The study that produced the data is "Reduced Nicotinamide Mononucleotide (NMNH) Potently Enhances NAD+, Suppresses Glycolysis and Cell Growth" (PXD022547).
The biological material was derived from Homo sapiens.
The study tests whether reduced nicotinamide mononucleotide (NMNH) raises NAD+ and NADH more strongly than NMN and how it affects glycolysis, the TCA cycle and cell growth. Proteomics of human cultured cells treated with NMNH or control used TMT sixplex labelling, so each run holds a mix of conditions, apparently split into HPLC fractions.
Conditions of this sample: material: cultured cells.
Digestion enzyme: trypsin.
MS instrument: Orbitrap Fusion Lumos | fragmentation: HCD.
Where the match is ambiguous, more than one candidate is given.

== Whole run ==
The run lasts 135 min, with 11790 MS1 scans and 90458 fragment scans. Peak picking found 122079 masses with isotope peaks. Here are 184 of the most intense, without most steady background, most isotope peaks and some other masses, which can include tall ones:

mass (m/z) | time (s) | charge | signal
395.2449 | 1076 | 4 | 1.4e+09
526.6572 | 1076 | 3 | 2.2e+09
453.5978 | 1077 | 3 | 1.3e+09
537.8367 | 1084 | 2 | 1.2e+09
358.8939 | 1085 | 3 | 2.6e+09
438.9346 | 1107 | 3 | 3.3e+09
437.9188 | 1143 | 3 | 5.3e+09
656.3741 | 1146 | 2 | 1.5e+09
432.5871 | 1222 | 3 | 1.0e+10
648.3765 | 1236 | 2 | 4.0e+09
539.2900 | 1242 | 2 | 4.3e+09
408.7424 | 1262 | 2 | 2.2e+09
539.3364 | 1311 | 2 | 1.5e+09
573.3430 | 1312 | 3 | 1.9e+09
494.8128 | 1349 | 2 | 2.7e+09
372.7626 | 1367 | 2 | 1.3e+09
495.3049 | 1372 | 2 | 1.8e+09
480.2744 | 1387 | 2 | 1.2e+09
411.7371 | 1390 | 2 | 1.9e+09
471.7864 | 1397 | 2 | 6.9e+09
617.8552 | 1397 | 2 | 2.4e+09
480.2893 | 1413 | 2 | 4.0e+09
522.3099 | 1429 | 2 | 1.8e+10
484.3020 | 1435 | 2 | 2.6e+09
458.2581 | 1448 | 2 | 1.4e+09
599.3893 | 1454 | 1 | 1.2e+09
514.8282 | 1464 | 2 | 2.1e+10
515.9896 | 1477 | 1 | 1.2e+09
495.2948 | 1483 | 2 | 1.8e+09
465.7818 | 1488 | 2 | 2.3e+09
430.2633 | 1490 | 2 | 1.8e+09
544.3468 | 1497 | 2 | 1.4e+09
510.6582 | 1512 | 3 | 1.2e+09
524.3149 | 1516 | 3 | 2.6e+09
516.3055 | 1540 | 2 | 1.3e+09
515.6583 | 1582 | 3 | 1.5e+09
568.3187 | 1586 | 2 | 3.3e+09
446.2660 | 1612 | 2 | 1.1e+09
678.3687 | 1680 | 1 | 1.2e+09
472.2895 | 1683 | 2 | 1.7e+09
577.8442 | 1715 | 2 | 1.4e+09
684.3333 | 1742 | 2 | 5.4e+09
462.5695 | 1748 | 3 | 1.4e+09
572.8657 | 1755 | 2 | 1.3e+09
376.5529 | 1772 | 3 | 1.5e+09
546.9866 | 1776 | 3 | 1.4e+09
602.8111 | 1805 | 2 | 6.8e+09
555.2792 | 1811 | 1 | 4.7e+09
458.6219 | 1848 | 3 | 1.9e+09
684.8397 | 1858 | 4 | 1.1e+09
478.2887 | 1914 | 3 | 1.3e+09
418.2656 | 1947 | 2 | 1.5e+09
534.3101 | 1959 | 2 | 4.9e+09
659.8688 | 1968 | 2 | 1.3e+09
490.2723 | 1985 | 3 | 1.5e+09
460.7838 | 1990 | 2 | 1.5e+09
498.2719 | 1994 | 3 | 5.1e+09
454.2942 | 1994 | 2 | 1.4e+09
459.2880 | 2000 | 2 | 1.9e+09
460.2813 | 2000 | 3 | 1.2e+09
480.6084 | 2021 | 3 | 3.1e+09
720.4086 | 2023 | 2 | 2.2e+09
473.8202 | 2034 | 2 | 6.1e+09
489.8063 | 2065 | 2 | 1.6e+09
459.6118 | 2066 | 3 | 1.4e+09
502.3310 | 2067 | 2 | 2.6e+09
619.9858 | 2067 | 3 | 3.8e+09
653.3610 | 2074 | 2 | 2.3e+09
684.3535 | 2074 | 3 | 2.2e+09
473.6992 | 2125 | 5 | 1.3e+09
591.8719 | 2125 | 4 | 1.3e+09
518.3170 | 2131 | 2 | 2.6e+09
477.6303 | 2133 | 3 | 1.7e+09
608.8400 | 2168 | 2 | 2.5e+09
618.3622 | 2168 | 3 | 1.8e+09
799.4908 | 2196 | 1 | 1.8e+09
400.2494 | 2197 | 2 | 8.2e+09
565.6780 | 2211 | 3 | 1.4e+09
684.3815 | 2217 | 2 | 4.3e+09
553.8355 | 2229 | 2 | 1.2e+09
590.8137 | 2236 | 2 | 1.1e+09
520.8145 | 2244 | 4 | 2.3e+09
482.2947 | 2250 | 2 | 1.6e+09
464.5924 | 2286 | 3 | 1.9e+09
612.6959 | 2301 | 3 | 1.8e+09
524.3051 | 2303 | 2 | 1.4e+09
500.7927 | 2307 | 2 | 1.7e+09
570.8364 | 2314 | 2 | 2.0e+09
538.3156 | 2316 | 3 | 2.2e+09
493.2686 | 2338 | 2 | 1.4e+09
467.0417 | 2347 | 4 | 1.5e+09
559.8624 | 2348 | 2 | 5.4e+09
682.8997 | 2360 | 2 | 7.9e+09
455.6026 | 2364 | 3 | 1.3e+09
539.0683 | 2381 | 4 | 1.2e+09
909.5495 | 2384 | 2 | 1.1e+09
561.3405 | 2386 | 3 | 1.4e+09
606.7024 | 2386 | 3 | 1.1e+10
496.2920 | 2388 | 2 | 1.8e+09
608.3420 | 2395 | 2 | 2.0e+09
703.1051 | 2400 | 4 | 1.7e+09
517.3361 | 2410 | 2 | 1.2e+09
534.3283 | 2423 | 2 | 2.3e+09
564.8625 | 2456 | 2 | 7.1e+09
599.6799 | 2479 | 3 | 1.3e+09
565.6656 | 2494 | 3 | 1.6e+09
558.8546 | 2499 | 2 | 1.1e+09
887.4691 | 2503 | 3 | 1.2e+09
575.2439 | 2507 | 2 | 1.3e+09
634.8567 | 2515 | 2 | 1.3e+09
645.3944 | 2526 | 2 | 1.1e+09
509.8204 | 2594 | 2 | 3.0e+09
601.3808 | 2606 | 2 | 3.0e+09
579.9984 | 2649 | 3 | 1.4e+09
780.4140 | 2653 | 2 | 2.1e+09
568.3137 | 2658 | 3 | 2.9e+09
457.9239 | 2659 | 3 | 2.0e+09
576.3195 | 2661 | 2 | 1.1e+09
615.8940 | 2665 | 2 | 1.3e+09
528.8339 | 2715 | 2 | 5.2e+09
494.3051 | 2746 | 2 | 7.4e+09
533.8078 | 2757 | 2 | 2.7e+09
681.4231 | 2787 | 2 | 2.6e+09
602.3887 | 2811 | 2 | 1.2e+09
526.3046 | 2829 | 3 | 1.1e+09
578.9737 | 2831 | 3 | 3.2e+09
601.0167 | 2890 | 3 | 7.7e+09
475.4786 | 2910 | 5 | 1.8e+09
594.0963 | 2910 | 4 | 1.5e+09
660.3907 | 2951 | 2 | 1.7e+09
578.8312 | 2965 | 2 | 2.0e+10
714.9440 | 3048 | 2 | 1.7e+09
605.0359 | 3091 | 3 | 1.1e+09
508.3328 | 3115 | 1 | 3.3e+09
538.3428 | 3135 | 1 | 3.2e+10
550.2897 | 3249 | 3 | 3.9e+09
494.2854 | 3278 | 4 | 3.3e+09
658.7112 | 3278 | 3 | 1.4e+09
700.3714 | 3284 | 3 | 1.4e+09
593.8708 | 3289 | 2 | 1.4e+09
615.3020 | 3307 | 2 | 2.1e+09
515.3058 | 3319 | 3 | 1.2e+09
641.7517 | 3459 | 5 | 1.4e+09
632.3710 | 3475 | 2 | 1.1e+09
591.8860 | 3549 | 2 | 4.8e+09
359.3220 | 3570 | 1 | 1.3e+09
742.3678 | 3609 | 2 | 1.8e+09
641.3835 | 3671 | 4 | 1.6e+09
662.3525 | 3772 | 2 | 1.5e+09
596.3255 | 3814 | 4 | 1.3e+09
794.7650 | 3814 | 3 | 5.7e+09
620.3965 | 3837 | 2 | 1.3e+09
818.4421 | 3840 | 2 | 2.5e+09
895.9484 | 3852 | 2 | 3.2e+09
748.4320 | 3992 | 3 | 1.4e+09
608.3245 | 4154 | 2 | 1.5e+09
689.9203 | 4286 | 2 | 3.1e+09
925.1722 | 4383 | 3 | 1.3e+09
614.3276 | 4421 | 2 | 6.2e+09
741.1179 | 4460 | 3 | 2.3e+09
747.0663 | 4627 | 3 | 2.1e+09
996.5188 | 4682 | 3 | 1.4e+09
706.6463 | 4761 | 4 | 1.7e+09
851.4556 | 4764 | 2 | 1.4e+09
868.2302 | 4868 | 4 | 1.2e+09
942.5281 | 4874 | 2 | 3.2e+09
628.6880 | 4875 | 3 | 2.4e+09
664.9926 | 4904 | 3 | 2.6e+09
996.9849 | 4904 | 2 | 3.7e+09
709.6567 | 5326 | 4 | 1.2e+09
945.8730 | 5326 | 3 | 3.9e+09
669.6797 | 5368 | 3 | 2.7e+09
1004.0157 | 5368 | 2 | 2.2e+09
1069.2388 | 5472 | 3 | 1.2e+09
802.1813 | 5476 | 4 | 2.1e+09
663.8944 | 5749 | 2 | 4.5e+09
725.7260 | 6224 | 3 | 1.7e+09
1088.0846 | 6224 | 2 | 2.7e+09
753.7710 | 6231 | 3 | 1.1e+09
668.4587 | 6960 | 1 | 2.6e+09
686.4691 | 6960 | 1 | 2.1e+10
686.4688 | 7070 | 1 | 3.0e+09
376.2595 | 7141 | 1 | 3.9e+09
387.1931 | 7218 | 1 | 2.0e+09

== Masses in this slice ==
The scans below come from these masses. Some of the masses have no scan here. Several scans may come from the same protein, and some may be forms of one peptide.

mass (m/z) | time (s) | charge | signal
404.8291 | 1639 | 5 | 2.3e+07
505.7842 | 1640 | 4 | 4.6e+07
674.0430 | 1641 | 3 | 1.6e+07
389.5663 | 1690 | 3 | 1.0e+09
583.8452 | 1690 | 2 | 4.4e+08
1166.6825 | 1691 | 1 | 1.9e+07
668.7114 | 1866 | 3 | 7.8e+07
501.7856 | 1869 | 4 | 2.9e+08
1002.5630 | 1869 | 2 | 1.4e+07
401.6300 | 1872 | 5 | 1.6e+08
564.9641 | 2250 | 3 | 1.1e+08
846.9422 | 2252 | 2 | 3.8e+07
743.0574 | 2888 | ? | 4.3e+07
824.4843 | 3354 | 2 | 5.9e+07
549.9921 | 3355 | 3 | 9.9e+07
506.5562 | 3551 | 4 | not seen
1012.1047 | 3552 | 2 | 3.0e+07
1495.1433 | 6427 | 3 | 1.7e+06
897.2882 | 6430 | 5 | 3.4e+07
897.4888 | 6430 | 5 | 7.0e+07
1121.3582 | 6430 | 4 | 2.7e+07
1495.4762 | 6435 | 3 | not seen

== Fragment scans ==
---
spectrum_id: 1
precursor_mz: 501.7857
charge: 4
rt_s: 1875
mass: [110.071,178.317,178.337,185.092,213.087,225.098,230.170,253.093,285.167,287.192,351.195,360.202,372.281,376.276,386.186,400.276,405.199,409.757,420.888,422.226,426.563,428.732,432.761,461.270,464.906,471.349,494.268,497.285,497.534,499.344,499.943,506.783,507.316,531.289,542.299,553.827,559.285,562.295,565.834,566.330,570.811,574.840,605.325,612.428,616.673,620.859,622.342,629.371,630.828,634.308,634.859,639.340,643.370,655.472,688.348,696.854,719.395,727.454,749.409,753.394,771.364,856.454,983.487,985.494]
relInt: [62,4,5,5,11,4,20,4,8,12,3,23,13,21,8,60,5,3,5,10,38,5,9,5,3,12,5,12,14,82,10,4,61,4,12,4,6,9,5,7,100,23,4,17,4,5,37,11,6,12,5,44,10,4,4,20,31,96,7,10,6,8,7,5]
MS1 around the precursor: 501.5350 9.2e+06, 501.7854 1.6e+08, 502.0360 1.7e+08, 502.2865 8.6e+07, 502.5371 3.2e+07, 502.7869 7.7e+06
Peaks accounted for: y1 at 376.276; y2 at 507.316; y3 at 622.342; y4 at 719.395; y4^2 at 360.202; y5 at 856.454; y5^2 at 428.732; y6^2 at 506.783; y7^2 at 542.299; y8^2 at 570.811; y9^2 at 639.340; y9^3 at 426.563; y10^2 at 696.854; y10^3 at 464.906; y11^2 at 753.394; b1 at 287.192; b2 at 400.276; b3 at 499.344; b4 at 612.428; b5 at 727.454; b6^2 at 432.761; b7^2 at 461.270; b9^2 at 574.840; b10^2 at 643.370; b12^2 at 749.409; b12^3 at 499.943; y4-H2O^2 at 351.195; y8-NH3^2 at 562.295; y9-NH3^2 at 630.828; b9-H2O^2 at 565.834; b9-NH3^2 at 566.330; b10-NH3^2 at 634.859; a2 at 372.281; a3 at 471.349; p-H2O^4 at 497.285; p-NH3^4 at 497.534; int. PD-CO at 185.092; int. PD at 213.087; int. DH-CO at 225.098; int. DH at 253.093; int. GAR at 285.167; int. HGAR at 422.226; immonium H at 110.071; whole tag at 230.170
Candidates, best first: {"(+229.16)-GLVLDHGARHPDMK(+229.16)": "almost certain"}
Source protein: T-complex protein 1 subunit zeta (CCT6A, P40227) (or a close relative)

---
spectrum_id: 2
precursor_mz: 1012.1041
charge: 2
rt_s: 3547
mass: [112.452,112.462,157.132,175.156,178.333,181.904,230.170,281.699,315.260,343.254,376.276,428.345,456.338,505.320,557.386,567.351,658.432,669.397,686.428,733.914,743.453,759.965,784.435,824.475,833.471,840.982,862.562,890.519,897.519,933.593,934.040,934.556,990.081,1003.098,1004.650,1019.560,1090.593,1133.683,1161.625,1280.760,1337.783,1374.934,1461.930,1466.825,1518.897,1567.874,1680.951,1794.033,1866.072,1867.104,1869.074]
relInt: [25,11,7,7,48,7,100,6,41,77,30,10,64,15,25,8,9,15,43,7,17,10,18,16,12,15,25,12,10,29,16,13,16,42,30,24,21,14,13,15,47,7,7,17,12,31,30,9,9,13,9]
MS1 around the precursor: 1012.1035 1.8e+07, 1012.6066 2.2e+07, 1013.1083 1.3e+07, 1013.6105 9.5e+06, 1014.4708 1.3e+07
Peaks accounted for: y1 at 376.276; y2 at 505.320; y3 at 862.562; y5 at 1004.650; y6 at 1133.683; y6^2 at 567.351; y7 at 1280.760; y8 at 1337.783; y8^2 at 669.397; y9 at 1466.825; y9^2 at 733.914; y10 at 1567.874; y10^2 at 784.435; y11 at 1680.951; y11^2 at 840.982; b1 at 343.254; b2 at 456.338; b3 at 557.386; b4 at 686.428; b5 at 743.453; b6 at 890.519; b7 at 1019.560; b8 at 1090.593; b9 at 1161.625; b10 at 1518.897; b11^2 at 824.475; a1 at 315.260; a2 at 428.345; a4 at 658.432; p-H2O^2 at 1003.098; whole tag at 230.170
Candidates, best first: {"(+229.16)-IITEGFEAAK(+229.16)EK(+229.16)": "almost certain"}
Source protein: T-complex protein 1 subunit zeta (CCT6A, P40227)

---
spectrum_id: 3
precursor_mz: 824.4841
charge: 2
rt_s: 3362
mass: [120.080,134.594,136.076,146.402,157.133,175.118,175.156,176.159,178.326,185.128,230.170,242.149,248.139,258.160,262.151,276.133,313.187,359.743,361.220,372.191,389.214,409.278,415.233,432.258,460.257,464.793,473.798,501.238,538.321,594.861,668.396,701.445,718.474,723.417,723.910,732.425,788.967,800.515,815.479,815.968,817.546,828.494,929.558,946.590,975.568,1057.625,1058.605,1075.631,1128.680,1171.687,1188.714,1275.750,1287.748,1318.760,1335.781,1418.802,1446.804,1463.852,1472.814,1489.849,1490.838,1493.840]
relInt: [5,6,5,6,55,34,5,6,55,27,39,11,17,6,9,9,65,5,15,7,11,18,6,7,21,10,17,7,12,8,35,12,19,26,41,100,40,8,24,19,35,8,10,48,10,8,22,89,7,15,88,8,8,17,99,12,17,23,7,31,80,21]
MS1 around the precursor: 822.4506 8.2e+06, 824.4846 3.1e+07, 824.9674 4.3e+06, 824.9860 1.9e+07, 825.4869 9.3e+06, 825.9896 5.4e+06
Peaks accounted for: y1 at 175.118; y2 at 262.151; y3 at 361.220; y4 at 718.474; y5 at 817.546; y6 at 946.590; y6^2 at 473.798; y7 at 1075.631; y7^2 at 538.321; y8 at 1188.714; y8^2 at 594.861; y9 at 1335.781; y9^2 at 668.396; y10 at 1463.852; y10^2 at 732.425; y11^2 at 788.967; b2 at 185.128; b3 at 313.187; b4 at 460.257; b9 at 1287.748; y4-NH3 at 701.445; y5-NH3 at 800.515; y6-NH3 at 929.558; y6-H2O^2 at 464.793; y7-H2O at 1057.625; y7-NH3 at 1058.605; y8-NH3 at 1171.687; y9-NH3 at 1318.760; y10-NH3 at 1446.804; y10-H2O^2 at 723.417; y10-NH3^2 at 723.910; a2 at 157.133; a4 at 432.258; p-H2O^2 at 815.479; p-NH3^2 at 815.968; int. LQ at 242.149; int. QF-CO at 248.139; int. QF at 276.133; immonium F at 120.080; whole tag at 230.170
Candidates, best first: {"ALQFLEEVK(+229.16)VSR": "almost certain"}
Source protein: T-complex protein 1 subunit zeta (CCT6A, P40227)

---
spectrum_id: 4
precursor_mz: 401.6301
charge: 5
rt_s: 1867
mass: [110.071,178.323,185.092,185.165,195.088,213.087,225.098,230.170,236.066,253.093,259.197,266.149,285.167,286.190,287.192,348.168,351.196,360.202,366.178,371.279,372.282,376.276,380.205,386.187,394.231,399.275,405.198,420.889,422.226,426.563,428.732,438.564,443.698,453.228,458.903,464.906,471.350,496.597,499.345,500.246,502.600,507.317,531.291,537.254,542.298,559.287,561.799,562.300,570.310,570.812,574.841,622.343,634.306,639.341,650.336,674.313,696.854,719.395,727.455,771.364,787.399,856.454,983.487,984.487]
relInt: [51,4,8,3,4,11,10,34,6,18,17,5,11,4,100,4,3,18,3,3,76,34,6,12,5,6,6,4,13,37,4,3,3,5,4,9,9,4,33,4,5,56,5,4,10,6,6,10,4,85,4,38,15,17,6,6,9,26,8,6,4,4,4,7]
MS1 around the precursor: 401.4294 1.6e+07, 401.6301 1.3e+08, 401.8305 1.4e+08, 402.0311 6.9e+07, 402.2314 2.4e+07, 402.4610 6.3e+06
Same neutral mass as scan 1, in a different charge state and at about the same time. Recurring here: that scan's y5, y5^2, y7^2, y8^2, y9^2, y9^3, y10^2 and y10^3.
Peaks accounted for: y1 at 376.276; y2 at 507.317; y3 at 622.343; y4 at 719.395; y4^2 at 360.202; y5 at 856.454; y5^2 at 428.732; y7^2 at 542.298; y8^2 at 570.812; y9^2 at 639.341; y9^3 at 426.563; y10^2 at 696.854; y10^3 at 464.906; y11^3 at 502.600; b1 at 287.192; b3 at 499.345; b5 at 727.455; b9^2 at 574.841; y4-H2O^2 at 351.196; y8-NH3^2 at 562.300; a1 at 259.197; a2 at 372.282; a3 at 471.350; int. PD-CO at 185.092; int. HG at 195.088; int. PD at 213.087; int. DH-CO at 225.098; int. DH at 253.093; int. GAR at 285.167; int. LDH at 366.178; int. HGAR at 422.226; immonium H at 110.071; whole tag at 230.170
Candidates, best first: {"(+229.16)-GLVLDHGARHPDMK(+229.16)": "almost certain"}
Source protein: T-complex protein 1 subunit zeta (CCT6A, P40227) (or a close relative)

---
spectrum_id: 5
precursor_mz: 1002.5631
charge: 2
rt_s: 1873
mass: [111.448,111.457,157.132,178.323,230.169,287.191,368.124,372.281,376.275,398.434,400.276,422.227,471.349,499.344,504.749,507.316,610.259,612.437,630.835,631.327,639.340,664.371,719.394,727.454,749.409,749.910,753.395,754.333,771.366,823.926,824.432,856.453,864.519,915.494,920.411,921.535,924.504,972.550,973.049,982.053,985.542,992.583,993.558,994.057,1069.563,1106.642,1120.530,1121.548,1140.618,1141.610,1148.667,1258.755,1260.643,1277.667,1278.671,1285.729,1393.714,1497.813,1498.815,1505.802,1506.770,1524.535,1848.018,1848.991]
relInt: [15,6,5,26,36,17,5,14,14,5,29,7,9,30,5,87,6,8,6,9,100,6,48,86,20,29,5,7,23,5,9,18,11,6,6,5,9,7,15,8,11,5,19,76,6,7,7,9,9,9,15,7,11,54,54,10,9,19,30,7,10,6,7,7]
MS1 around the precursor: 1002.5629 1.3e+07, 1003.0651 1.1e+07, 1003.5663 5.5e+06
The same neutral mass as scan 1, in a different charge state and at about the same time. Recurring here: that scan's b5, b12^2, y1, y2, y4, y5, y9^2 and y11^2.
Peaks accounted for: y1 at 376.275; y2 at 507.316; y4 at 719.394; y5 at 856.453; y8 at 1140.618; y9 at 1277.667; y9^2 at 639.340; y11^2 at 753.395; b1 at 287.191; b2 at 400.276; b3 at 499.344; b5 at 727.454; b6 at 864.519; b7 at 921.535; b9 at 1148.667; b10 at 1285.729; b12 at 1497.813; b12^2 at 749.409; y9-NH3 at 1260.643; a2 at 372.281; a3 at 471.349; p-H2O^2 at 993.558; p-NH3^2 at 994.057; int. HGAR at 422.227; whole tag at 230.169; b12^2+i at 749.910; y9+i at 1278.671; b12+i at 1498.815
Candidates, best first: {"(+229.16)-GLVLDHGARHPDMK(+229.16)": "almost certain"}
Source protein: T-complex protein 1 subunit zeta (CCT6A, P40227) (or a close relative)

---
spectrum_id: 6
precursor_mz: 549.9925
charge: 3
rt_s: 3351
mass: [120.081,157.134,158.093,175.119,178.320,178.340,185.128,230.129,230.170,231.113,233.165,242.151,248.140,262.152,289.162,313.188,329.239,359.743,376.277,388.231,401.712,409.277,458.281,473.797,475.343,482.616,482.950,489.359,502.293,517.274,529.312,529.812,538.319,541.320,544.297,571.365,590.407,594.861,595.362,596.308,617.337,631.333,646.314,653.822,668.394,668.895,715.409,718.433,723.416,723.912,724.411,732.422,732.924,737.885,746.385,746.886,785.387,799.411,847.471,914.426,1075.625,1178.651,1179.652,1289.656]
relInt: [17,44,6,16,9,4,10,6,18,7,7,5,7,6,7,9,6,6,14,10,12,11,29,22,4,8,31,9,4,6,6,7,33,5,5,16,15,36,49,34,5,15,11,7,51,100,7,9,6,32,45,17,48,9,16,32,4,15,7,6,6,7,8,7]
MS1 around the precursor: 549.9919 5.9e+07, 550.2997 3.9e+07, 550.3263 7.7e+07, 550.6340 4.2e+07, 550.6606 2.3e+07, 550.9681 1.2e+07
The same neutral mass as scan 3, at another charge and at about the same time. Recurring here: that scan's y1, y2, y6^2, y7, y7^2, y8^2, y9^2 and y10^2.
Peaks accounted for: y1 at 175.119; y2 at 262.152; y4^2 at 359.743; y5^2 at 409.277; y6^2 at 473.797; y7 at 1075.625; y7^2 at 538.319; y8^2 at 594.861; y9^2 at 668.394; y10^2 at 732.422; b2 at 185.128; b3 at 313.188; y1-NH3 at 158.093; y7-H2O^2 at 529.312; y7-NH3^2 at 529.812; y10-H2O^2 at 723.416; y10-NH3^2 at 723.912; a2 at 157.134; immonium F at 120.081; whole tag at 230.170; y8^2+i at 595.362; y10-NH3^2+i at 724.411
Candidates, best first: {"ALQFLEEVK(+229.16)VSR": "almost certain"}
Source protein: T-complex protein 1 subunit zeta (CCT6A, P40227)

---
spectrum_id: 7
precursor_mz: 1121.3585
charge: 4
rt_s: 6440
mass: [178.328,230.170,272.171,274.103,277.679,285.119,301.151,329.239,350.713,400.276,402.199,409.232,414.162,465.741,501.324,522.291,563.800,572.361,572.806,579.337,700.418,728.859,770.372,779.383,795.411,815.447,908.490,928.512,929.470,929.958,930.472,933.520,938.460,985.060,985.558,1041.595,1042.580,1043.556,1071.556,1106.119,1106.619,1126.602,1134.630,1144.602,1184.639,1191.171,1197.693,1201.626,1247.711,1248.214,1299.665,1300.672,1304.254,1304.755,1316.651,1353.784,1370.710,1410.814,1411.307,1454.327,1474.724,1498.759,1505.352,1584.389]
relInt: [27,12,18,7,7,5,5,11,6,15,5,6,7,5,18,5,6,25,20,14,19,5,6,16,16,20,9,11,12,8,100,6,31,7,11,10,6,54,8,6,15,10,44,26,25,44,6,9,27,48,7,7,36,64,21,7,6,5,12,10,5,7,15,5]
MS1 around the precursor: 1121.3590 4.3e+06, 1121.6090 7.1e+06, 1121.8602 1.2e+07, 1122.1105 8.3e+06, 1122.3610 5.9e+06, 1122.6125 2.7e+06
Peaks accounted for: y2 at 272.171; y3 at 409.232; y5 at 579.337; y7 at 795.411; y8 at 908.490; y9 at 1071.556; y10 at 1184.639; y11 at 1299.665; y12 at 1370.710; y13 at 1498.759; y14^2 at 928.512; y15^2 at 985.060; y16^2 at 1041.595; y17^2 at 1106.119; y18^2 at 1134.630; y19^2 at 1191.171; y20^2 at 1247.711; y21^2 at 1304.254; y22^2 at 1353.784; y23^2 at 1410.814; y24^2 at 1454.327; b1 at 329.239; b2 at 400.276; b3 at 501.324; b4 at 572.361; b5 at 700.418; b6 at 815.447; b7 at 930.472; b8 at 1043.556; b9 at 1144.602; b10 at 1201.626; b11 at 1316.651; b13 at 1474.724; b9-H2O at 1126.602; int. TGD at 274.103; int. TAQ at 301.151; int. TSNV at 402.199; whole tag at 230.170; y15^2+i at 985.558; y17^2+i at 1106.619; y20^2+i at 1248.214; y11+i at 1300.672; y21^2+i at 1304.755; y23^2+i at 1411.307
Candidates, best first: {"(+229.16)-VATAQDDITGDGTTSNVLIIGELLK(+229.16)QADLYISEGLHPR": "almost certain"}
Source protein: T-complex protein 1 subunit zeta (CCT6A, P40227)

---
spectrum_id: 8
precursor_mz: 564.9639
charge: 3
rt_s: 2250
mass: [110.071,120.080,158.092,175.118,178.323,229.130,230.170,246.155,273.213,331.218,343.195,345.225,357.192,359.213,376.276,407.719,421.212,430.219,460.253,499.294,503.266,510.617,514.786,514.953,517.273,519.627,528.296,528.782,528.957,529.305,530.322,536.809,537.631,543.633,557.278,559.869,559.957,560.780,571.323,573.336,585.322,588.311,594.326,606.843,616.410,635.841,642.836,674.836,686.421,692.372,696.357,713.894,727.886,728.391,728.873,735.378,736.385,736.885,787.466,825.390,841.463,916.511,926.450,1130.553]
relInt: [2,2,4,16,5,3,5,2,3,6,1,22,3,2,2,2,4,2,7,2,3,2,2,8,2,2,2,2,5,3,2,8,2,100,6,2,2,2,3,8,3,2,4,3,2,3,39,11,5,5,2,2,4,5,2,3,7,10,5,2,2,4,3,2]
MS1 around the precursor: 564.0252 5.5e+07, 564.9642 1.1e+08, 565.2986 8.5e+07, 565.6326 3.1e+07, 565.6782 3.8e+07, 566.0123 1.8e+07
Peaks accounted for: y1 at 175.118; y2 at 246.155; y3 at 345.225; y4 at 460.253; y5 at 573.336; y6 at 686.421; y7 at 787.466; y8 at 916.511; y9^2 at 536.809; y10^2 at 594.326; b1 at 359.213; b7^2 at 560.780; b9^2 at 674.836; y1-NH3 at 158.092; y2-NH3 at 229.130; y9-NH3^2 at 528.296; y10-H2O^2 at 585.322; b3-CH4SO at 557.278; a1 at 331.218; p-CH4SO^3 at 543.633; whole tag at 230.170
Candidates, best first: {"(+229.16)-EM(+15.99)DRETLIDVAR": "almost certain"}
Source protein: T-complex protein 1 subunit zeta (CCT6A, P40227)

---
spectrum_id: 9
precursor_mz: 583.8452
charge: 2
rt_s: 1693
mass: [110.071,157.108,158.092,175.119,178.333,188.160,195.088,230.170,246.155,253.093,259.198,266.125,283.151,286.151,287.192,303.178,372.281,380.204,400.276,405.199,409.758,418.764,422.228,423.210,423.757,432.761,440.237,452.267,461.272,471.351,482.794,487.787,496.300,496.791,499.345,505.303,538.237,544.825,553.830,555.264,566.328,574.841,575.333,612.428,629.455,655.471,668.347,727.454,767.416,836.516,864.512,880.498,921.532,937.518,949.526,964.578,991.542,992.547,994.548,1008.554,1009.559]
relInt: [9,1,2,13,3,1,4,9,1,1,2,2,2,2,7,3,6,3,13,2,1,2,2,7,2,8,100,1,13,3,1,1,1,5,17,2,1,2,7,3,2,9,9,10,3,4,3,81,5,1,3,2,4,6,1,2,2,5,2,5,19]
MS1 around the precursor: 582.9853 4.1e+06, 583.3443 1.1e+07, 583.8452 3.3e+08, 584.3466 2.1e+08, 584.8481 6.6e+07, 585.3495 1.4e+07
Compared with scan 5, this peptide measures about 837.44 Da lighter. The peaks in common include scan 5's b1, b2, b3, b5, b6 and b7. Moved by the same mass: that scan's y8 to 303.178 (y3 here), y9 to 440.237 (y4 here).
Peaks accounted for: y1 at 175.119; y2 at 246.155; y3 at 303.178; y4 at 440.237; y5 at 555.264; y6 at 668.347; y7 at 767.416; y8 at 880.498; b1 at 287.192; b2 at 400.276; b3 at 499.345; b4 at 612.428; b5 at 727.454; b6 at 864.512; b6^2 at 432.761; b7 at 921.532; b7^2 at 461.272; b8^2 at 496.791; y1-H2O at 157.108; y1-NH3 at 158.092; y3-NH3 at 286.151; y4-H2O at 422.228; y4-NH3 at 423.210; y5-NH3 at 538.237; b6-H2O^2 at 423.757; b7-H2O^2 at 452.267; b8-H2O^2 at 487.787; a1 at 259.198; a2 at 372.281; a3 at 471.351; a6 at 836.516; p-H2O^2 at 574.841; p-NH3^2 at 575.333; int. HG at 195.088; int. DH at 253.093; int. HGA at 266.125; immonium H at 110.071; whole tag at 230.170
Candidates, best first: {"(+229.16)-GLVLDHGAR": "almost certain"}
Source protein: T-complex protein 1 subunit zeta (CCT6A, P40227) (or a close relative)

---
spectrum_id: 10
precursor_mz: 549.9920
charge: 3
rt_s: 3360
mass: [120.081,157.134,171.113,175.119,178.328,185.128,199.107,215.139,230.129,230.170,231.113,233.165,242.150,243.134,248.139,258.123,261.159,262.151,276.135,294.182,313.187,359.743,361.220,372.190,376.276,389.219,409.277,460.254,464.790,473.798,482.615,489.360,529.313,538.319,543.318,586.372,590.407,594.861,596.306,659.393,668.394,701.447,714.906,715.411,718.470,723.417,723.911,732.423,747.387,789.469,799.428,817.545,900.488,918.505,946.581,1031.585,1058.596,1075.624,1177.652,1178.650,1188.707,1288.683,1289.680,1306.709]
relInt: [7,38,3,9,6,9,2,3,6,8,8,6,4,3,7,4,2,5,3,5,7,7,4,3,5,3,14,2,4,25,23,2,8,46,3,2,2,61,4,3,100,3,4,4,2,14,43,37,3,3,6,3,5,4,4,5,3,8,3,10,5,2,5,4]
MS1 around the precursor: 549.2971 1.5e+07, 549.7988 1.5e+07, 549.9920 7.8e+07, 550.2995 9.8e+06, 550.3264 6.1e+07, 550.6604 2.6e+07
The same neutral mass as scan 3, at another charge and at about the same time. Recurring here: scan 3's y6, y6^2, y7, y7^2, y8, y8^2, y9^2 and y10^2.
Peaks accounted for: y1 at 175.119; y2 at 262.151; y3 at 361.220; y4 at 718.470; y4^2 at 359.743; y5 at 817.545; y5^2 at 409.277; y6 at 946.581; y6^2 at 473.798; y7 at 1075.624; y7^2 at 538.319; y8 at 1188.707; y8^2 at 594.861; y9^2 at 668.394; y10^2 at 732.423; b2 at 185.128; b3 at 313.187; b4 at 460.254; y4-NH3 at 701.447; y6-H2O^2 at 464.790; y7-NH3 at 1058.596; y7-H2O^2 at 529.313; y9-H2O^2 at 659.393; y10-H2O^2 at 723.417; y10-NH3^2 at 723.911; a2 at 157.134; int. LE-CO at 215.139; int. FL-CO at 233.165; int. LQ at 242.150; int. LE at 243.134; int. QF-CO at 248.139; int. FL at 261.159; int. QF at 276.135; int. LQF at 389.219; int. EVK(+229.16) at 586.372; immonium F at 120.081; whole tag at 230.170
Candidates, best first: {"ALQFLEEVK(+229.16)VSR": "almost certain"}
Source protein: T-complex protein 1 subunit zeta (CCT6A, P40227)

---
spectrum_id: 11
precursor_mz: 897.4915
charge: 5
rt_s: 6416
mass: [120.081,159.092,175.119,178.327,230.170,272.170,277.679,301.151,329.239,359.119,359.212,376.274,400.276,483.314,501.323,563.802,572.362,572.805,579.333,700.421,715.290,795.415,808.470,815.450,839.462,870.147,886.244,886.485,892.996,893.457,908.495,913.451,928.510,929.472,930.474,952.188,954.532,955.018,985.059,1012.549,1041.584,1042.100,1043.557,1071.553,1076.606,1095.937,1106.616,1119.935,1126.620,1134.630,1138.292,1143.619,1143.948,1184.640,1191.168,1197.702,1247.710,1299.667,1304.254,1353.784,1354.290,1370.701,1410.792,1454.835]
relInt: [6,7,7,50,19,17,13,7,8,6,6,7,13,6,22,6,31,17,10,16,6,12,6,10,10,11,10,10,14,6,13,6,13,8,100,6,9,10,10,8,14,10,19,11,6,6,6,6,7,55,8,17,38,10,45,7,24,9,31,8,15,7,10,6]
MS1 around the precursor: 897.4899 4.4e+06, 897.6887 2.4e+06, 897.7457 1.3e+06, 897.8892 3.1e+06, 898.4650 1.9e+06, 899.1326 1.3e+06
Peaks accounted for: y1 at 175.119; y2 at 272.170; y5 at 579.333; y7 at 795.415; y8 at 908.495; y9 at 1071.553; y10 at 1184.640; y11 at 1299.667; y12 at 1370.701; y14^2 at 928.510; y15^2 at 985.059; y16^2 at 1041.584; y18^2 at 1134.630; y19^2 at 1191.168; y20^2 at 1247.710; y21^2 at 1304.254; y22^2 at 1353.784; y23^2 at 1410.792; b1 at 329.239; b2 at 400.276; b3 at 501.323; b4 at 572.362; b5 at 700.421; b6 at 815.450; b7 at 930.474; b8 at 1043.557; b3-H2O at 483.314; b7-NH3 at 913.451; int. TAQ at 301.151; int. QDD at 359.119; whole tag at 230.170; y22^2+i at 1354.290
Candidates, best first: {"(+229.16)-VATAQDDITGDGTTSNVLIIGELLK(+229.16)QADLYISEGLHPR at M+1": "highly likely"}
Source protein: T-complex protein 1 subunit zeta (CCT6A, P40227)

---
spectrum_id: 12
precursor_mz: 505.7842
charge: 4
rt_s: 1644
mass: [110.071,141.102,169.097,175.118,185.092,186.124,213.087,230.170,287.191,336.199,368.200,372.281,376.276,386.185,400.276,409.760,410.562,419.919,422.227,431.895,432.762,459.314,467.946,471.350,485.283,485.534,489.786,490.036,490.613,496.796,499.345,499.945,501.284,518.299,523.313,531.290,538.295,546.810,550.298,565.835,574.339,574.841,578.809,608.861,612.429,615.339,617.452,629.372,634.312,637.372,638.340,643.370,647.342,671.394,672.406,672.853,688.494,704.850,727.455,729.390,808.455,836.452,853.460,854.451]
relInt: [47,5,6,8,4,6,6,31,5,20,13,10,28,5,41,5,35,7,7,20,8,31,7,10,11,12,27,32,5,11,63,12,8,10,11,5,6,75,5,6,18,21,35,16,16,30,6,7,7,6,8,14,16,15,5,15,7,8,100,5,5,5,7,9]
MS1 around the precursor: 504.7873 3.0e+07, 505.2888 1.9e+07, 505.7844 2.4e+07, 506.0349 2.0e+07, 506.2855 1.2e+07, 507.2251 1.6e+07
Relative to scan 4, the neutral mass is about 15.99 Da heavier. Recurring here: scan 4's b1, b3, b5, b9^2 and y1. Moved by the same mass, divided by the ion's charge: scan 4's y2 to 523.313, y3 to 638.340, y4^2 to 368.200, y7^2 to 550.298, y8^2 to 578.809.
Peaks accounted for: y1 at 376.276; y2 at 523.313; y3 at 638.340; y4^2 at 368.200; y7^2 at 550.298; y8^2 at 578.809; y9^2 at 647.342; y9^3 at 431.895; y10^2 at 704.850; b1 at 287.191; b2 at 400.276; b3 at 499.345; b4 at 612.429; b5 at 727.455; b6^2 at 432.762; b8^2 at 496.796; b9^2 at 574.841; b10^2 at 643.370; b12^3 at 499.945; y2-CH4SO at 459.314; y3-CH4SO at 574.339; y4-CH4SO at 671.394; y4-CH4SO^2 at 336.199; y5-CH4SO at 808.455; y7-CH4SO^2 at 518.299; y8-CH4SO^2 at 546.810; y9-CH4SO^2 at 615.339; y10-CH4SO^2 at 672.853; b9-H2O^2 at 565.835; a2 at 372.281; a3 at 471.350; p-CH4SO^4 at 489.786; p-H2O^4 at 501.284; int. PD-CO at 185.092; int. PD at 213.087; int. HGAR at 422.227; immonium H at 110.071; whole tag at 230.170; p-CH4SO^4+i at 490.036
Candidates, best first: {"(+229.16)-GLVLDHGARHPDM(+15.99)K(+229.16)": "almost certain"}
Source protein: T-complex protein 1 subunit zeta (CCT6A, P40227) (or a close relative)

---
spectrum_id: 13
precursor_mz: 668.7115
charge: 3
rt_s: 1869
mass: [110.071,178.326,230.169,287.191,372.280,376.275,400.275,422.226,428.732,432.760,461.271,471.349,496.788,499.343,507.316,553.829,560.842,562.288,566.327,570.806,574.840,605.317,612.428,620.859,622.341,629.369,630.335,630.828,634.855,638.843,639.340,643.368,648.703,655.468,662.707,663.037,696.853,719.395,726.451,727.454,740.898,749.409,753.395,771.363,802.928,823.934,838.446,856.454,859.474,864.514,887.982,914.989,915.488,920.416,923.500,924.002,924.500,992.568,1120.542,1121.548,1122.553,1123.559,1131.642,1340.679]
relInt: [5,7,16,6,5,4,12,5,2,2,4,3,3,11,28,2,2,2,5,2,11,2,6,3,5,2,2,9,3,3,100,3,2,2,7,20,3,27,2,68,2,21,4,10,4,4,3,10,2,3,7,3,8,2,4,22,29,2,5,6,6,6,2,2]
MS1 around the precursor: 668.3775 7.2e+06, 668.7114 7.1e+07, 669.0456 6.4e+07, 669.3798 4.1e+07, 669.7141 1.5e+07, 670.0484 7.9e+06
Same neutral mass as scan 1, in a different charge state and at about the same time. The peaks in common include scan 1's y3, y4, y5, y5^2, y8^2, y9^2, y10^2 and y11^2.
Peaks accounted for: y1 at 376.275; y2 at 507.316; y3 at 622.341; y4 at 719.395; y5 at 856.454; y5^2 at 428.732; y8^2 at 570.806; y9^2 at 639.340; y10^2 at 696.853; y11^2 at 753.395; y12^2 at 802.928; y13^2 at 859.474; b1 at 287.191; b2 at 400.275; b3 at 499.343; b4 at 612.428; b5 at 727.454; b6 at 864.514; b6^2 at 432.760; b7^2 at 461.271; b8 at 992.568; b8^2 at 496.788; b9^2 at 574.840; b10^2 at 643.368; b12^2 at 749.409; y3-NH3 at 605.317; y5-H2O at 838.446; y9-H2O^2 at 630.335; y9-NH3^2 at 630.828; b9-NH3 at 1131.642; b9-NH3^2 at 566.327; b10-NH3^2 at 634.855; b12-NH3^2 at 740.898; a2 at 372.280; a3 at 471.349; p-H2O^3 at 662.707; p-NH3^3 at 663.037; int. HGAR at 422.226; immonium H at 110.071; whole tag at 230.169
Candidates, best first: {"(+229.16)-GLVLDHGARHPDMK(+229.16)": "almost certain"}
Source protein: T-complex protein 1 subunit zeta (CCT6A, P40227) (or a close relative)

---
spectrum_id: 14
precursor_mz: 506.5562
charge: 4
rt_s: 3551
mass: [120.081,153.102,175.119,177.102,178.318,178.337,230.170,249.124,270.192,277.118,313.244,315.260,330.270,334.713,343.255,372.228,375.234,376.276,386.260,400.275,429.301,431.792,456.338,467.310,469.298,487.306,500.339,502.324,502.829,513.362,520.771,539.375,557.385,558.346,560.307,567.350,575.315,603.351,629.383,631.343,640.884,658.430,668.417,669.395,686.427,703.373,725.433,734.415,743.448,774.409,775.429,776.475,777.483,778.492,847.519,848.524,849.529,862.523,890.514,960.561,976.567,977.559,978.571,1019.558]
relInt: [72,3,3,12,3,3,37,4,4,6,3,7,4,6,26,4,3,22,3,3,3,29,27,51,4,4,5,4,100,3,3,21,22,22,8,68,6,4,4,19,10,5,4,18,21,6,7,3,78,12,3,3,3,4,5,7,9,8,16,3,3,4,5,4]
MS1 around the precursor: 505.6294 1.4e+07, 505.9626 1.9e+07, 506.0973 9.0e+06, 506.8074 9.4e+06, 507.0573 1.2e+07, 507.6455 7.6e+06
The same neutral mass as scan 2, in a different charge state and at about the same time. Shared peaks include scan 2's b3, b4, b5, b6, b7, y1, y6^2 and y8^2.
Peaks accounted for: y1 at 376.276; y3^2 at 431.792; y4^2 at 467.310; y5^2 at 502.829; y6^2 at 567.350; y7^2 at 640.884; y8^2 at 669.395; b1 at 343.255; b2 at 456.338; b3 at 557.385; b4 at 686.427; b5 at 743.448; b6 at 890.514; b7 at 1019.558; y2-H2O at 487.306; y6-H2O^2 at 558.346; y10-H2O^2 at 775.429; b3-H2O at 539.375; b4-H2O at 668.417; b5-H2O at 725.433; a1 at 315.260; a4 at 658.430; a6 at 862.523; int. FE-CO at 249.124; int. FE at 277.118; int. AK(+229.16) at 429.301; int. AAK(+229.16) at 500.339; int. EAAK(+229.16) at 629.383; immonium F at 120.081; whole tag at 230.170
Candidates, best first: {"(+229.16)-IITEGFEAAK(+229.16)EK(+229.16)": "almost certain"}
Source protein: T-complex protein 1 subunit zeta (CCT6A, P40227)

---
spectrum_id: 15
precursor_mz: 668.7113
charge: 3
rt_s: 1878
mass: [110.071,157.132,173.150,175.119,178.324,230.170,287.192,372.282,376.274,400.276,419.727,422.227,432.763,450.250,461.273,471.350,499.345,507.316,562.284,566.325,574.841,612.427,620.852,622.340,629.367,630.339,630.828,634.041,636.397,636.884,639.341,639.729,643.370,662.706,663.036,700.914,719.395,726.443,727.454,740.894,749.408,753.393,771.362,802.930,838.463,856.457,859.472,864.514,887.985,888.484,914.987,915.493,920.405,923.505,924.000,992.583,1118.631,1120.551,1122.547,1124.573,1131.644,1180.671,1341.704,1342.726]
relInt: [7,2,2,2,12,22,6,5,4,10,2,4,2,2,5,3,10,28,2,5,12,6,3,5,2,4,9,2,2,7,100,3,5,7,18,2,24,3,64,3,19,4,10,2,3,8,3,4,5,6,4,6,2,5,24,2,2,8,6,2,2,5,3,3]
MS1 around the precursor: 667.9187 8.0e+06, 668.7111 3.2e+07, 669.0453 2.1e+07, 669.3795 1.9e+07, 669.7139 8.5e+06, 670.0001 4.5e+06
Same neutral mass as scan 5, at another charge and at about the same time. Shared peaks include scan 5's b6, b12^2, y1, y2, y4, y5, y9^2 and y11^2.
Peaks accounted for: y1 at 376.274; y2 at 507.316; y3 at 622.340; y4 at 719.395; y5 at 856.457; y9^2 at 639.341; y11^2 at 753.393; y12^2 at 802.930; y13^2 at 859.472; b1 at 287.192; b2 at 400.276; b3 at 499.345; b4 at 612.427; b5 at 727.454; b6 at 864.514; b6^2 at 432.763; b7^2 at 461.273; b9^2 at 574.841; b10^2 at 643.370; b12^2 at 749.408; y5-H2O^2 at 419.727; y9-H2O^2 at 630.339; y9-NH3^2 at 630.828; b9-NH3 at 1131.644; b9-NH3^2 at 566.325; b12-NH3^2 at 740.894; a2 at 372.282; a3 at 471.350; p-H2O^3 at 662.706; p-NH3^3 at 663.036; int. HGAR at 422.227; immonium H at 110.071; whole tag at 230.170
Candidates, best first: {"(+229.16)-GLVLDHGARHPDMK(+229.16)": "almost certain"}
Source protein: T-complex protein 1 subunit zeta (CCT6A, P40227) (or a close relative)

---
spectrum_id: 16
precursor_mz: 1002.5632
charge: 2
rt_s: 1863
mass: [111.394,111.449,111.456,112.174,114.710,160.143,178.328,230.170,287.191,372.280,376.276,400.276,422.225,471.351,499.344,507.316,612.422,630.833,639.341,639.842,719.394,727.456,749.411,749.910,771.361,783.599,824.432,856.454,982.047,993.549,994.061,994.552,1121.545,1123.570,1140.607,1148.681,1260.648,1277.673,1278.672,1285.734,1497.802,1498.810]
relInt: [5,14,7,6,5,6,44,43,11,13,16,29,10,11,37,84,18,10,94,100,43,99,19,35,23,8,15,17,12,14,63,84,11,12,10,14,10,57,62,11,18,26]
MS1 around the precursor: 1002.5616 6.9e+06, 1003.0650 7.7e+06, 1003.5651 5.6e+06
The same precursor as scan 5 and at about the same time. Shared peaks include scan 5's b12^2, y1, y2, y4, y5, y8, y9 and y9^2.
Peaks accounted for: y1 at 376.276; y2 at 507.316; y4 at 719.394; y5 at 856.454; y8 at 1140.607; y9 at 1277.673; y9^2 at 639.341; b1 at 287.191; b2 at 400.276; b3 at 499.344; b4 at 612.422; b5 at 727.456; b9 at 1148.681; b10 at 1285.734; b12 at 1497.802; b12^2 at 749.411; y6-H2O at 994.552; y9-NH3 at 1260.648; y9-NH3^2 at 630.833; a2 at 372.280; a3 at 471.351; p-H2O^2 at 993.549; p-NH3^2 at 994.061; int. HGAR at 422.225; whole tag at 230.170; y9^2+i at 639.842; y9+i at 1278.672; b12+i at 1498.810
Candidates, best first: {"(+229.16)-GLVLDHGARHPDMK(+229.16)": "almost certain"}
Source protein: T-complex protein 1 subunit zeta (CCT6A, P40227) (or a close relative)

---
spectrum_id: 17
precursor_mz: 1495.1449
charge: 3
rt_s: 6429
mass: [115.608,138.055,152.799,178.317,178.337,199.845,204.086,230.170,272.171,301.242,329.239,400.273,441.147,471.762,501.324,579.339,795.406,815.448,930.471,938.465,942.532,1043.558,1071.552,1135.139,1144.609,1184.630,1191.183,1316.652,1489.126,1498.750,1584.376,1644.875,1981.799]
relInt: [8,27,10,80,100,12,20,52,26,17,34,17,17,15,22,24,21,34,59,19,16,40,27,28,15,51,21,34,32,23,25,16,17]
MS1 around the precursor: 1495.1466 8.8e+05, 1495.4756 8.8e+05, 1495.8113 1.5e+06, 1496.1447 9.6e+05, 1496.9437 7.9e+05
Peaks accounted for: y2 at 272.171; y5 at 579.339; y7 at 795.406; y9 at 1071.552; y10 at 1184.630; y13 at 1498.750; y19^2 at 1191.183; b1 at 329.239; b2 at 400.273; b3 at 501.324; b6 at 815.448; b7 at 930.471; b8 at 1043.558; b9 at 1144.609; b11 at 1316.652; a1 at 301.242; p-NH3^3 at 1489.126; whole tag at 230.170
Candidates, best first: {"(+229.16)-VATAQDDITGDGTTSNVLIIGELLK(+229.16)QADLYISEGLHPR at M+1": "highly likely"}
Source protein: T-complex protein 1 subunit zeta (CCT6A, P40227)

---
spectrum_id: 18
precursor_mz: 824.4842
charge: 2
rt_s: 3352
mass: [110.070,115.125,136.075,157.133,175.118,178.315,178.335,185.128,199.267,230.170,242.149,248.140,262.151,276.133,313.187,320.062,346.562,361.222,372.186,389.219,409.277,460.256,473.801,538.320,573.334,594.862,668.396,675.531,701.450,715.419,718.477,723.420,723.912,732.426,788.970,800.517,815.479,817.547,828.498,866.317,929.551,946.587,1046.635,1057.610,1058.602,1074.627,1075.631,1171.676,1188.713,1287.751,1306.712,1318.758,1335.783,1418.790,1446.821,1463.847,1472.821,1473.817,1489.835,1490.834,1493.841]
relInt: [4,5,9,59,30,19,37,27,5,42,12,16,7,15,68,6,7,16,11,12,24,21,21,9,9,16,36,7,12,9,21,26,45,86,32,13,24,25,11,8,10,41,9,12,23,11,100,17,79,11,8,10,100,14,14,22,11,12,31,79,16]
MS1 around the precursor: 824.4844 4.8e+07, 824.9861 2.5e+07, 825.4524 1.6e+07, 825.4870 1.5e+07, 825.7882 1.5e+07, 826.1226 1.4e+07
Same precursor as scan 3 and at about the same time. The peaks in common include scan 3's y7^2, y8, y8^2, y9, y9^2, y10, y10^2 and y11^2.
Peaks accounted for: y1 at 175.118; y2 at 262.151; y3 at 361.222; y4 at 718.477; y5 at 817.547; y6 at 946.587; y6^2 at 473.801; y7 at 1075.631; y7^2 at 538.320; y8 at 1188.713; y8^2 at 594.862; y9 at 1335.783; y9^2 at 668.396; y10 at 1463.847; y10^2 at 732.426; y11^2 at 788.970; b2 at 185.128; b3 at 313.187; b4 at 460.256; b5 at 573.334; b9 at 1287.751; y4-NH3 at 701.450; y5-NH3 at 800.517; y7-NH3 at 1058.602; y9-NH3 at 1318.758; y10-NH3 at 1446.821; y10-H2O^2 at 723.420; y10-NH3^2 at 723.912; a2 at 157.133; p-H2O^2 at 815.479; int. LQ at 242.149; int. QF-CO at 248.140; int. QF at 276.133; int. LQF at 389.219; int. EEVK(+229.16) at 715.419; whole tag at 230.170
Candidates, best first: {"ALQFLEEVK(+229.16)VSR": "almost certain"}
Source protein: T-complex protein 1 subunit zeta (CCT6A, P40227)

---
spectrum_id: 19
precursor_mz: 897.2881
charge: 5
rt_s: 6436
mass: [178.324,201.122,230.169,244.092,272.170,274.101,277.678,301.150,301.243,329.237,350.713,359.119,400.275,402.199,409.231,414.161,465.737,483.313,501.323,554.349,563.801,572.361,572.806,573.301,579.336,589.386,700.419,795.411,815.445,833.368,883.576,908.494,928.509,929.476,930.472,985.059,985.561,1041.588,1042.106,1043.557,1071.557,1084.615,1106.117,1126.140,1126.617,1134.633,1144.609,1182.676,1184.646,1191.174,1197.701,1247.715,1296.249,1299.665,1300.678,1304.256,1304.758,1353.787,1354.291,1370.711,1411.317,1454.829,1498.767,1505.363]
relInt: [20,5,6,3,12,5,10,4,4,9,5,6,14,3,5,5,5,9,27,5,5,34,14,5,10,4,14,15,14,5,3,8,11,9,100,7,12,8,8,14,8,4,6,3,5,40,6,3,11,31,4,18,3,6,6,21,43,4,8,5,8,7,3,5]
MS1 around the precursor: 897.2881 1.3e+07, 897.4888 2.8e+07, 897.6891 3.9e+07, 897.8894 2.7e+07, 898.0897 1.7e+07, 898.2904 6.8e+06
Same neutral mass as scan 7, at another charge and at about the same time. The peaks in common include scan 7's y15^2, y16^2, y17^2, y18^2, y19^2, y20^2, y21^2 and y22^2.
Peaks accounted for: y2 at 272.170; y3 at 409.231; y5 at 579.336; y7 at 795.411; y8 at 908.494; y9 at 1071.557; y10 at 1184.646; y11 at 1299.665; y12 at 1370.711; y13 at 1498.767; y14^2 at 928.509; y15^2 at 985.059; y16^2 at 1041.588; y17^2 at 1106.117; y18^2 at 1134.633; y19^2 at 1191.174; y20^2 at 1247.715; y21^2 at 1304.256; y22^2 at 1353.787; b1 at 329.237; b2 at 400.275; b3 at 501.323; b4 at 572.361; b5 at 700.419; b6 at 815.445; b7 at 930.472; b8 at 1043.557; b9 at 1144.609; b3-H2O at 483.313; b4-H2O at 554.349; a1 at 301.243; int. IS at 201.122; int. QD at 244.092; int. TGD at 274.101; int. TAQ at 301.150; int. QDD at 359.119; int. TSNV at 402.199; whole tag at 230.169; y15^2+i at 985.561; y11+i at 1300.678; y21^2+i at 1304.758; y22^2+i at 1354.291
Candidates, best first: {"(+229.16)-VATAQDDITGDGTTSNVLIIGELLK(+229.16)QADLYISEGLHPR": "almost certain"}
Source protein: T-complex protein 1 subunit zeta (CCT6A, P40227)

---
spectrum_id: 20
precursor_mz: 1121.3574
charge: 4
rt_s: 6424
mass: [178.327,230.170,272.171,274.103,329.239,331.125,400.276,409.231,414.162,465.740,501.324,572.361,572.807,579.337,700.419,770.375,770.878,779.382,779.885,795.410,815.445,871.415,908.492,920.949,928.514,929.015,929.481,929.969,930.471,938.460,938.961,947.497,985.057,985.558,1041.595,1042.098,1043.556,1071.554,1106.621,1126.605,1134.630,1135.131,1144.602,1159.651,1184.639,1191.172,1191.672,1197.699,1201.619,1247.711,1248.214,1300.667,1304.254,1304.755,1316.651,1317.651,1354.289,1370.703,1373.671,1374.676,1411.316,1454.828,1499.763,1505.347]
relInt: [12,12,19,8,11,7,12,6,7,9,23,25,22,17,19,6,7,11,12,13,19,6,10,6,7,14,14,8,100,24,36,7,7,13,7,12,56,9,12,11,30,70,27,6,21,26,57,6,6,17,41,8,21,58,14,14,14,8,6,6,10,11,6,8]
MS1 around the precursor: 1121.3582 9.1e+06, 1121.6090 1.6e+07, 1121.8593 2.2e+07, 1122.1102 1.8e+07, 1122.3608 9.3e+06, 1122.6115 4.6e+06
Same neutral mass as scan 19, in a different charge state and at about the same time. Recurring here: scan 19's y12, y14^2, y15^2, y16^2, y18^2, y19^2, y20^2 and y21^2.
Peaks accounted for: y2 at 272.171; y3 at 409.231; y5 at 579.337; y7 at 795.410; y8 at 908.492; y9 at 1071.554; y10 at 1184.639; y12 at 1370.703; y14^2 at 928.514; y15^2 at 985.057; y16^2 at 1041.595; y18^2 at 1134.630; y19^2 at 1191.172; y20^2 at 1247.711; y21^2 at 1304.254; b1 at 329.239; b2 at 400.276; b3 at 501.324; b4 at 572.361; b5 at 700.419; b6 at 815.445; b7 at 930.471; b8 at 1043.556; b9 at 1144.602; b10 at 1201.619; b11 at 1316.651; b12 at 1373.671; int. TGD at 274.103; int. TGDG at 331.125; whole tag at 230.170; y14^2+i at 929.015; y15^2+i at 985.558; y16^2+i at 1042.098; y18^2+i at 1135.131; y19^2+i at 1191.672; y20^2+i at 1248.214; y21^2+i at 1304.755; b11+i at 1317.651; b12+i at 1374.676
Candidates, best first: {"(+229.16)-VATAQDDITGDGTTSNVLIIGELLK(+229.16)QADLYISEGLHPR": "almost certain"}
Source protein: T-complex protein 1 subunit zeta (CCT6A, P40227)

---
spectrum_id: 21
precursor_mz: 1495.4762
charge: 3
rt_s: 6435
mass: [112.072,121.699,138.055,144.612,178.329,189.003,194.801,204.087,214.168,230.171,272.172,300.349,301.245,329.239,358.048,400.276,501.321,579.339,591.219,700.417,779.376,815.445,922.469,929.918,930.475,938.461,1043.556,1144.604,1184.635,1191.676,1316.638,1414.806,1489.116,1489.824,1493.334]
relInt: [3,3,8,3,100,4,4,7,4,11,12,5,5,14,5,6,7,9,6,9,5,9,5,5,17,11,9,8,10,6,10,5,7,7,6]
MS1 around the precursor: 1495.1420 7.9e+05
Peaks accounted for: y2 at 272.172; y5 at 579.339; y10 at 1184.635; b1 at 329.239; b2 at 400.276; b3 at 501.321; b5 at 700.417; b6 at 815.445; b7 at 930.475; b8 at 1043.556; b9 at 1144.604; b11 at 1316.638; a1 at 301.245; p-NH3^3 at 1489.116; whole tag at 230.171
Candidates, best first: {"(+229.16)-VATAQDDITGDGTTSNVLIIGELLK(+229.16)QADLYISEGLHPR at M+2": "highly likely"}
Source protein: T-complex protein 1 subunit zeta (CCT6A, P40227)

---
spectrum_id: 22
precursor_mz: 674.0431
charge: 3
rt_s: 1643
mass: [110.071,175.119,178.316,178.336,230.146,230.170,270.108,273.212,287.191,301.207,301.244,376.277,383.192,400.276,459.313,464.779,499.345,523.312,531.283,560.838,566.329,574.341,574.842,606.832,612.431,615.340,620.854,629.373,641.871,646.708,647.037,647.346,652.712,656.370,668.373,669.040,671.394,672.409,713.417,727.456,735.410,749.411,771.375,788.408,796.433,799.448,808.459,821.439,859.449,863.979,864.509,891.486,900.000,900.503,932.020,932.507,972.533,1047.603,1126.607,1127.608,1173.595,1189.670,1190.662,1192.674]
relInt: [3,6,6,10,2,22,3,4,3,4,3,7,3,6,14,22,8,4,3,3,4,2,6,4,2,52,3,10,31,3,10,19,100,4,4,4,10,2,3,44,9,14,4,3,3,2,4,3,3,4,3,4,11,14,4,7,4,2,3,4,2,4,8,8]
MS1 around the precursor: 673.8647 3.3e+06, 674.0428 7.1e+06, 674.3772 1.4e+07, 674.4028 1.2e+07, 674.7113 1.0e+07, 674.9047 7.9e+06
The same neutral mass as scan 12, in a different charge state and at about the same time. Recurring here: scan 12's b1, b2, b3, b4, b5, b9^2, y1 and y2.
Peaks accounted for: y1 at 376.277; y2 at 523.312; b1 at 287.191; b2 at 400.276; b3 at 499.345; b4 at 612.431; b5 at 727.456; b6 at 864.509; b9^2 at 574.842; b12^2 at 749.411; y2-CH4SO at 459.313; y3-CH4SO at 574.341; y4-CH4SO at 671.394; b9-NH3^2 at 566.329; p-CH4SO^3 at 652.712; p-NH3^3 at 668.373; immonium H at 110.071; whole tag at 230.170
Candidates, best first: {"(+229.16)-GLVLDHGARHPDM(+15.99)K(+229.16)": "almost certain"}
Source protein: T-complex protein 1 subunit zeta (CCT6A, P40227) (or a close relative)

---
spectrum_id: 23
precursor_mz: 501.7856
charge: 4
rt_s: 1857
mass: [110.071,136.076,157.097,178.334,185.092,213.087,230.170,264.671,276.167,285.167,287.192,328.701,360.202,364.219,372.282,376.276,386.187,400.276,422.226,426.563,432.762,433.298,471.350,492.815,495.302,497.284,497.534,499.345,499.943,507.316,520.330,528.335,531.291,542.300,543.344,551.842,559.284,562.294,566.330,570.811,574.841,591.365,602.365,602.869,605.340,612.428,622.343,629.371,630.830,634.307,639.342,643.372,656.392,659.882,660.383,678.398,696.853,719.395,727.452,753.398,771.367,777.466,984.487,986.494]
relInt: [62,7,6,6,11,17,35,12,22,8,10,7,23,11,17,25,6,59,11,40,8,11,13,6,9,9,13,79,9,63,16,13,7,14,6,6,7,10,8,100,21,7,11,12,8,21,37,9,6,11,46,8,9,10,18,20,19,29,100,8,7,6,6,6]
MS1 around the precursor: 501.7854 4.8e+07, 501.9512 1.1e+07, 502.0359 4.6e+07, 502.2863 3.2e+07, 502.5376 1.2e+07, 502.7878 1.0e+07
Same precursor as scan 1 and at about the same time. Shared peaks include that scan's y4, y4^2, y7^2, y8^2, y9^2, y9^3, y10^2 and y11^2.
Peaks accounted for: y1 at 376.276; y2 at 507.316; y3 at 622.343; y4 at 719.395; y4^2 at 360.202; y7^2 at 542.300; y8^2 at 570.811; y9^2 at 639.342; y9^3 at 426.563; y10^2 at 696.853; y11^2 at 753.398; b1 at 287.192; b2 at 400.276; b3 at 499.345; b4 at 612.428; b5 at 727.452; b6^2 at 432.762; b9^2 at 574.841; b10^2 at 643.372; b12^3 at 499.943; y8-NH3^2 at 562.294; y9-NH3^2 at 630.830; b9-NH3^2 at 566.330; a2 at 372.282; a3 at 471.350; p-H2O^4 at 497.284; p-NH3^4 at 497.534; int. PD-CO at 185.092; int. PD at 213.087; int. GAR at 285.167; int. HGAR at 422.226; immonium H at 110.071; whole tag at 230.170
Candidates, best first: {"(+229.16)-GLVLDHGARHPDMK(+229.16)": "almost certain"}
Source protein: T-complex protein 1 subunit zeta (CCT6A, P40227) (or a close relative)

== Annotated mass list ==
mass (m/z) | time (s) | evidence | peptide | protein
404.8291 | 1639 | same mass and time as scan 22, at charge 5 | (+229.16)-GLVLDHGARHPDM(+15.99)K(+229.16) | CCT6A (or a close relative)
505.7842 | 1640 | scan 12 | (+229.16)-GLVLDHGARHPDM(+15.99)K(+229.16) | CCT6A (or a close relative)
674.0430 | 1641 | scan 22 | (+229.16)-GLVLDHGARHPDM(+15.99)K(+229.16) | CCT6A (or a close relative)
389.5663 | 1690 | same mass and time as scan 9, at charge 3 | (+229.16)-GLVLDHGAR | CCT6A (or a close relative)
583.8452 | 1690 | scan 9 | (+229.16)-GLVLDHGAR | CCT6A (or a close relative)
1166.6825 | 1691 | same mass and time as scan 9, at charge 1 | (+229.16)-GLVLDHGAR | CCT6A (or a close relative)
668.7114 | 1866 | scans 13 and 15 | (+229.16)-GLVLDHGARHPDMK(+229.16) | CCT6A (or a close relative)
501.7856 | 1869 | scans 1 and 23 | (+229.16)-GLVLDHGARHPDMK(+229.16) | CCT6A (or a close relative)
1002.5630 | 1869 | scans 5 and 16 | (+229.16)-GLVLDHGARHPDMK(+229.16) | CCT6A (or a close relative)
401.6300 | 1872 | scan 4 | (+229.16)-GLVLDHGARHPDMK(+229.16) | CCT6A (or a close relative)
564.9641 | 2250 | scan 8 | (+229.16)-EM(+15.99)DRETLIDVAR | CCT6A
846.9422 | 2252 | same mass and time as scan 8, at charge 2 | (+229.16)-EM(+15.99)DRETLIDVAR | CCT6A
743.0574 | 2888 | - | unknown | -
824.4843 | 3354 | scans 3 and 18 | ALQFLEEVK(+229.16)VSR | CCT6A
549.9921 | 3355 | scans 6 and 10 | ALQFLEEVK(+229.16)VSR | CCT6A
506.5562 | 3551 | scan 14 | (+229.16)-IITEGFEAAK(+229.16)EK(+229.16) | CCT6A
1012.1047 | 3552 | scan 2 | (+229.16)-IITEGFEAAK(+229.16)EK(+229.16) | CCT6A
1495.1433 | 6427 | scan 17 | (+229.16)-VATAQDDITGDGTTSNVLIIGELLK(+229.16)QADLYISEGLHPR at M+1 | CCT6A
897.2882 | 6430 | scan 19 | (+229.16)-VATAQDDITGDGTTSNVLIIGELLK(+229.16)QADLYISEGLHPR | CCT6A
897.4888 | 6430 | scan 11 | (+229.16)-VATAQDDITGDGTTSNVLIIGELLK(+229.16)QADLYISEGLHPR at M+1 | CCT6A
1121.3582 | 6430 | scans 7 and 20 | (+229.16)-VATAQDDITGDGTTSNVLIIGELLK(+229.16)QADLYISEGLHPR | CCT6A
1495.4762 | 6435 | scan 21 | (+229.16)-VATAQDDITGDGTTSNVLIIGELLK(+229.16)QADLYISEGLHPR at M+2 | CCT6A

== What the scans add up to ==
- Scans 1, 2, 3, 4, 5, 6, 7, 8, 9, 10, 11, 12, 13, 14, 15, 16, 17, 18, 19, 20, 21, 22 and 23: 6 peptides of T-complex protein 1 subunit zeta (CCT6A, P40227). These scans cover residues 80-153 and 209-222 of its 531 residues. 2 of the peptides could also come from a close relative.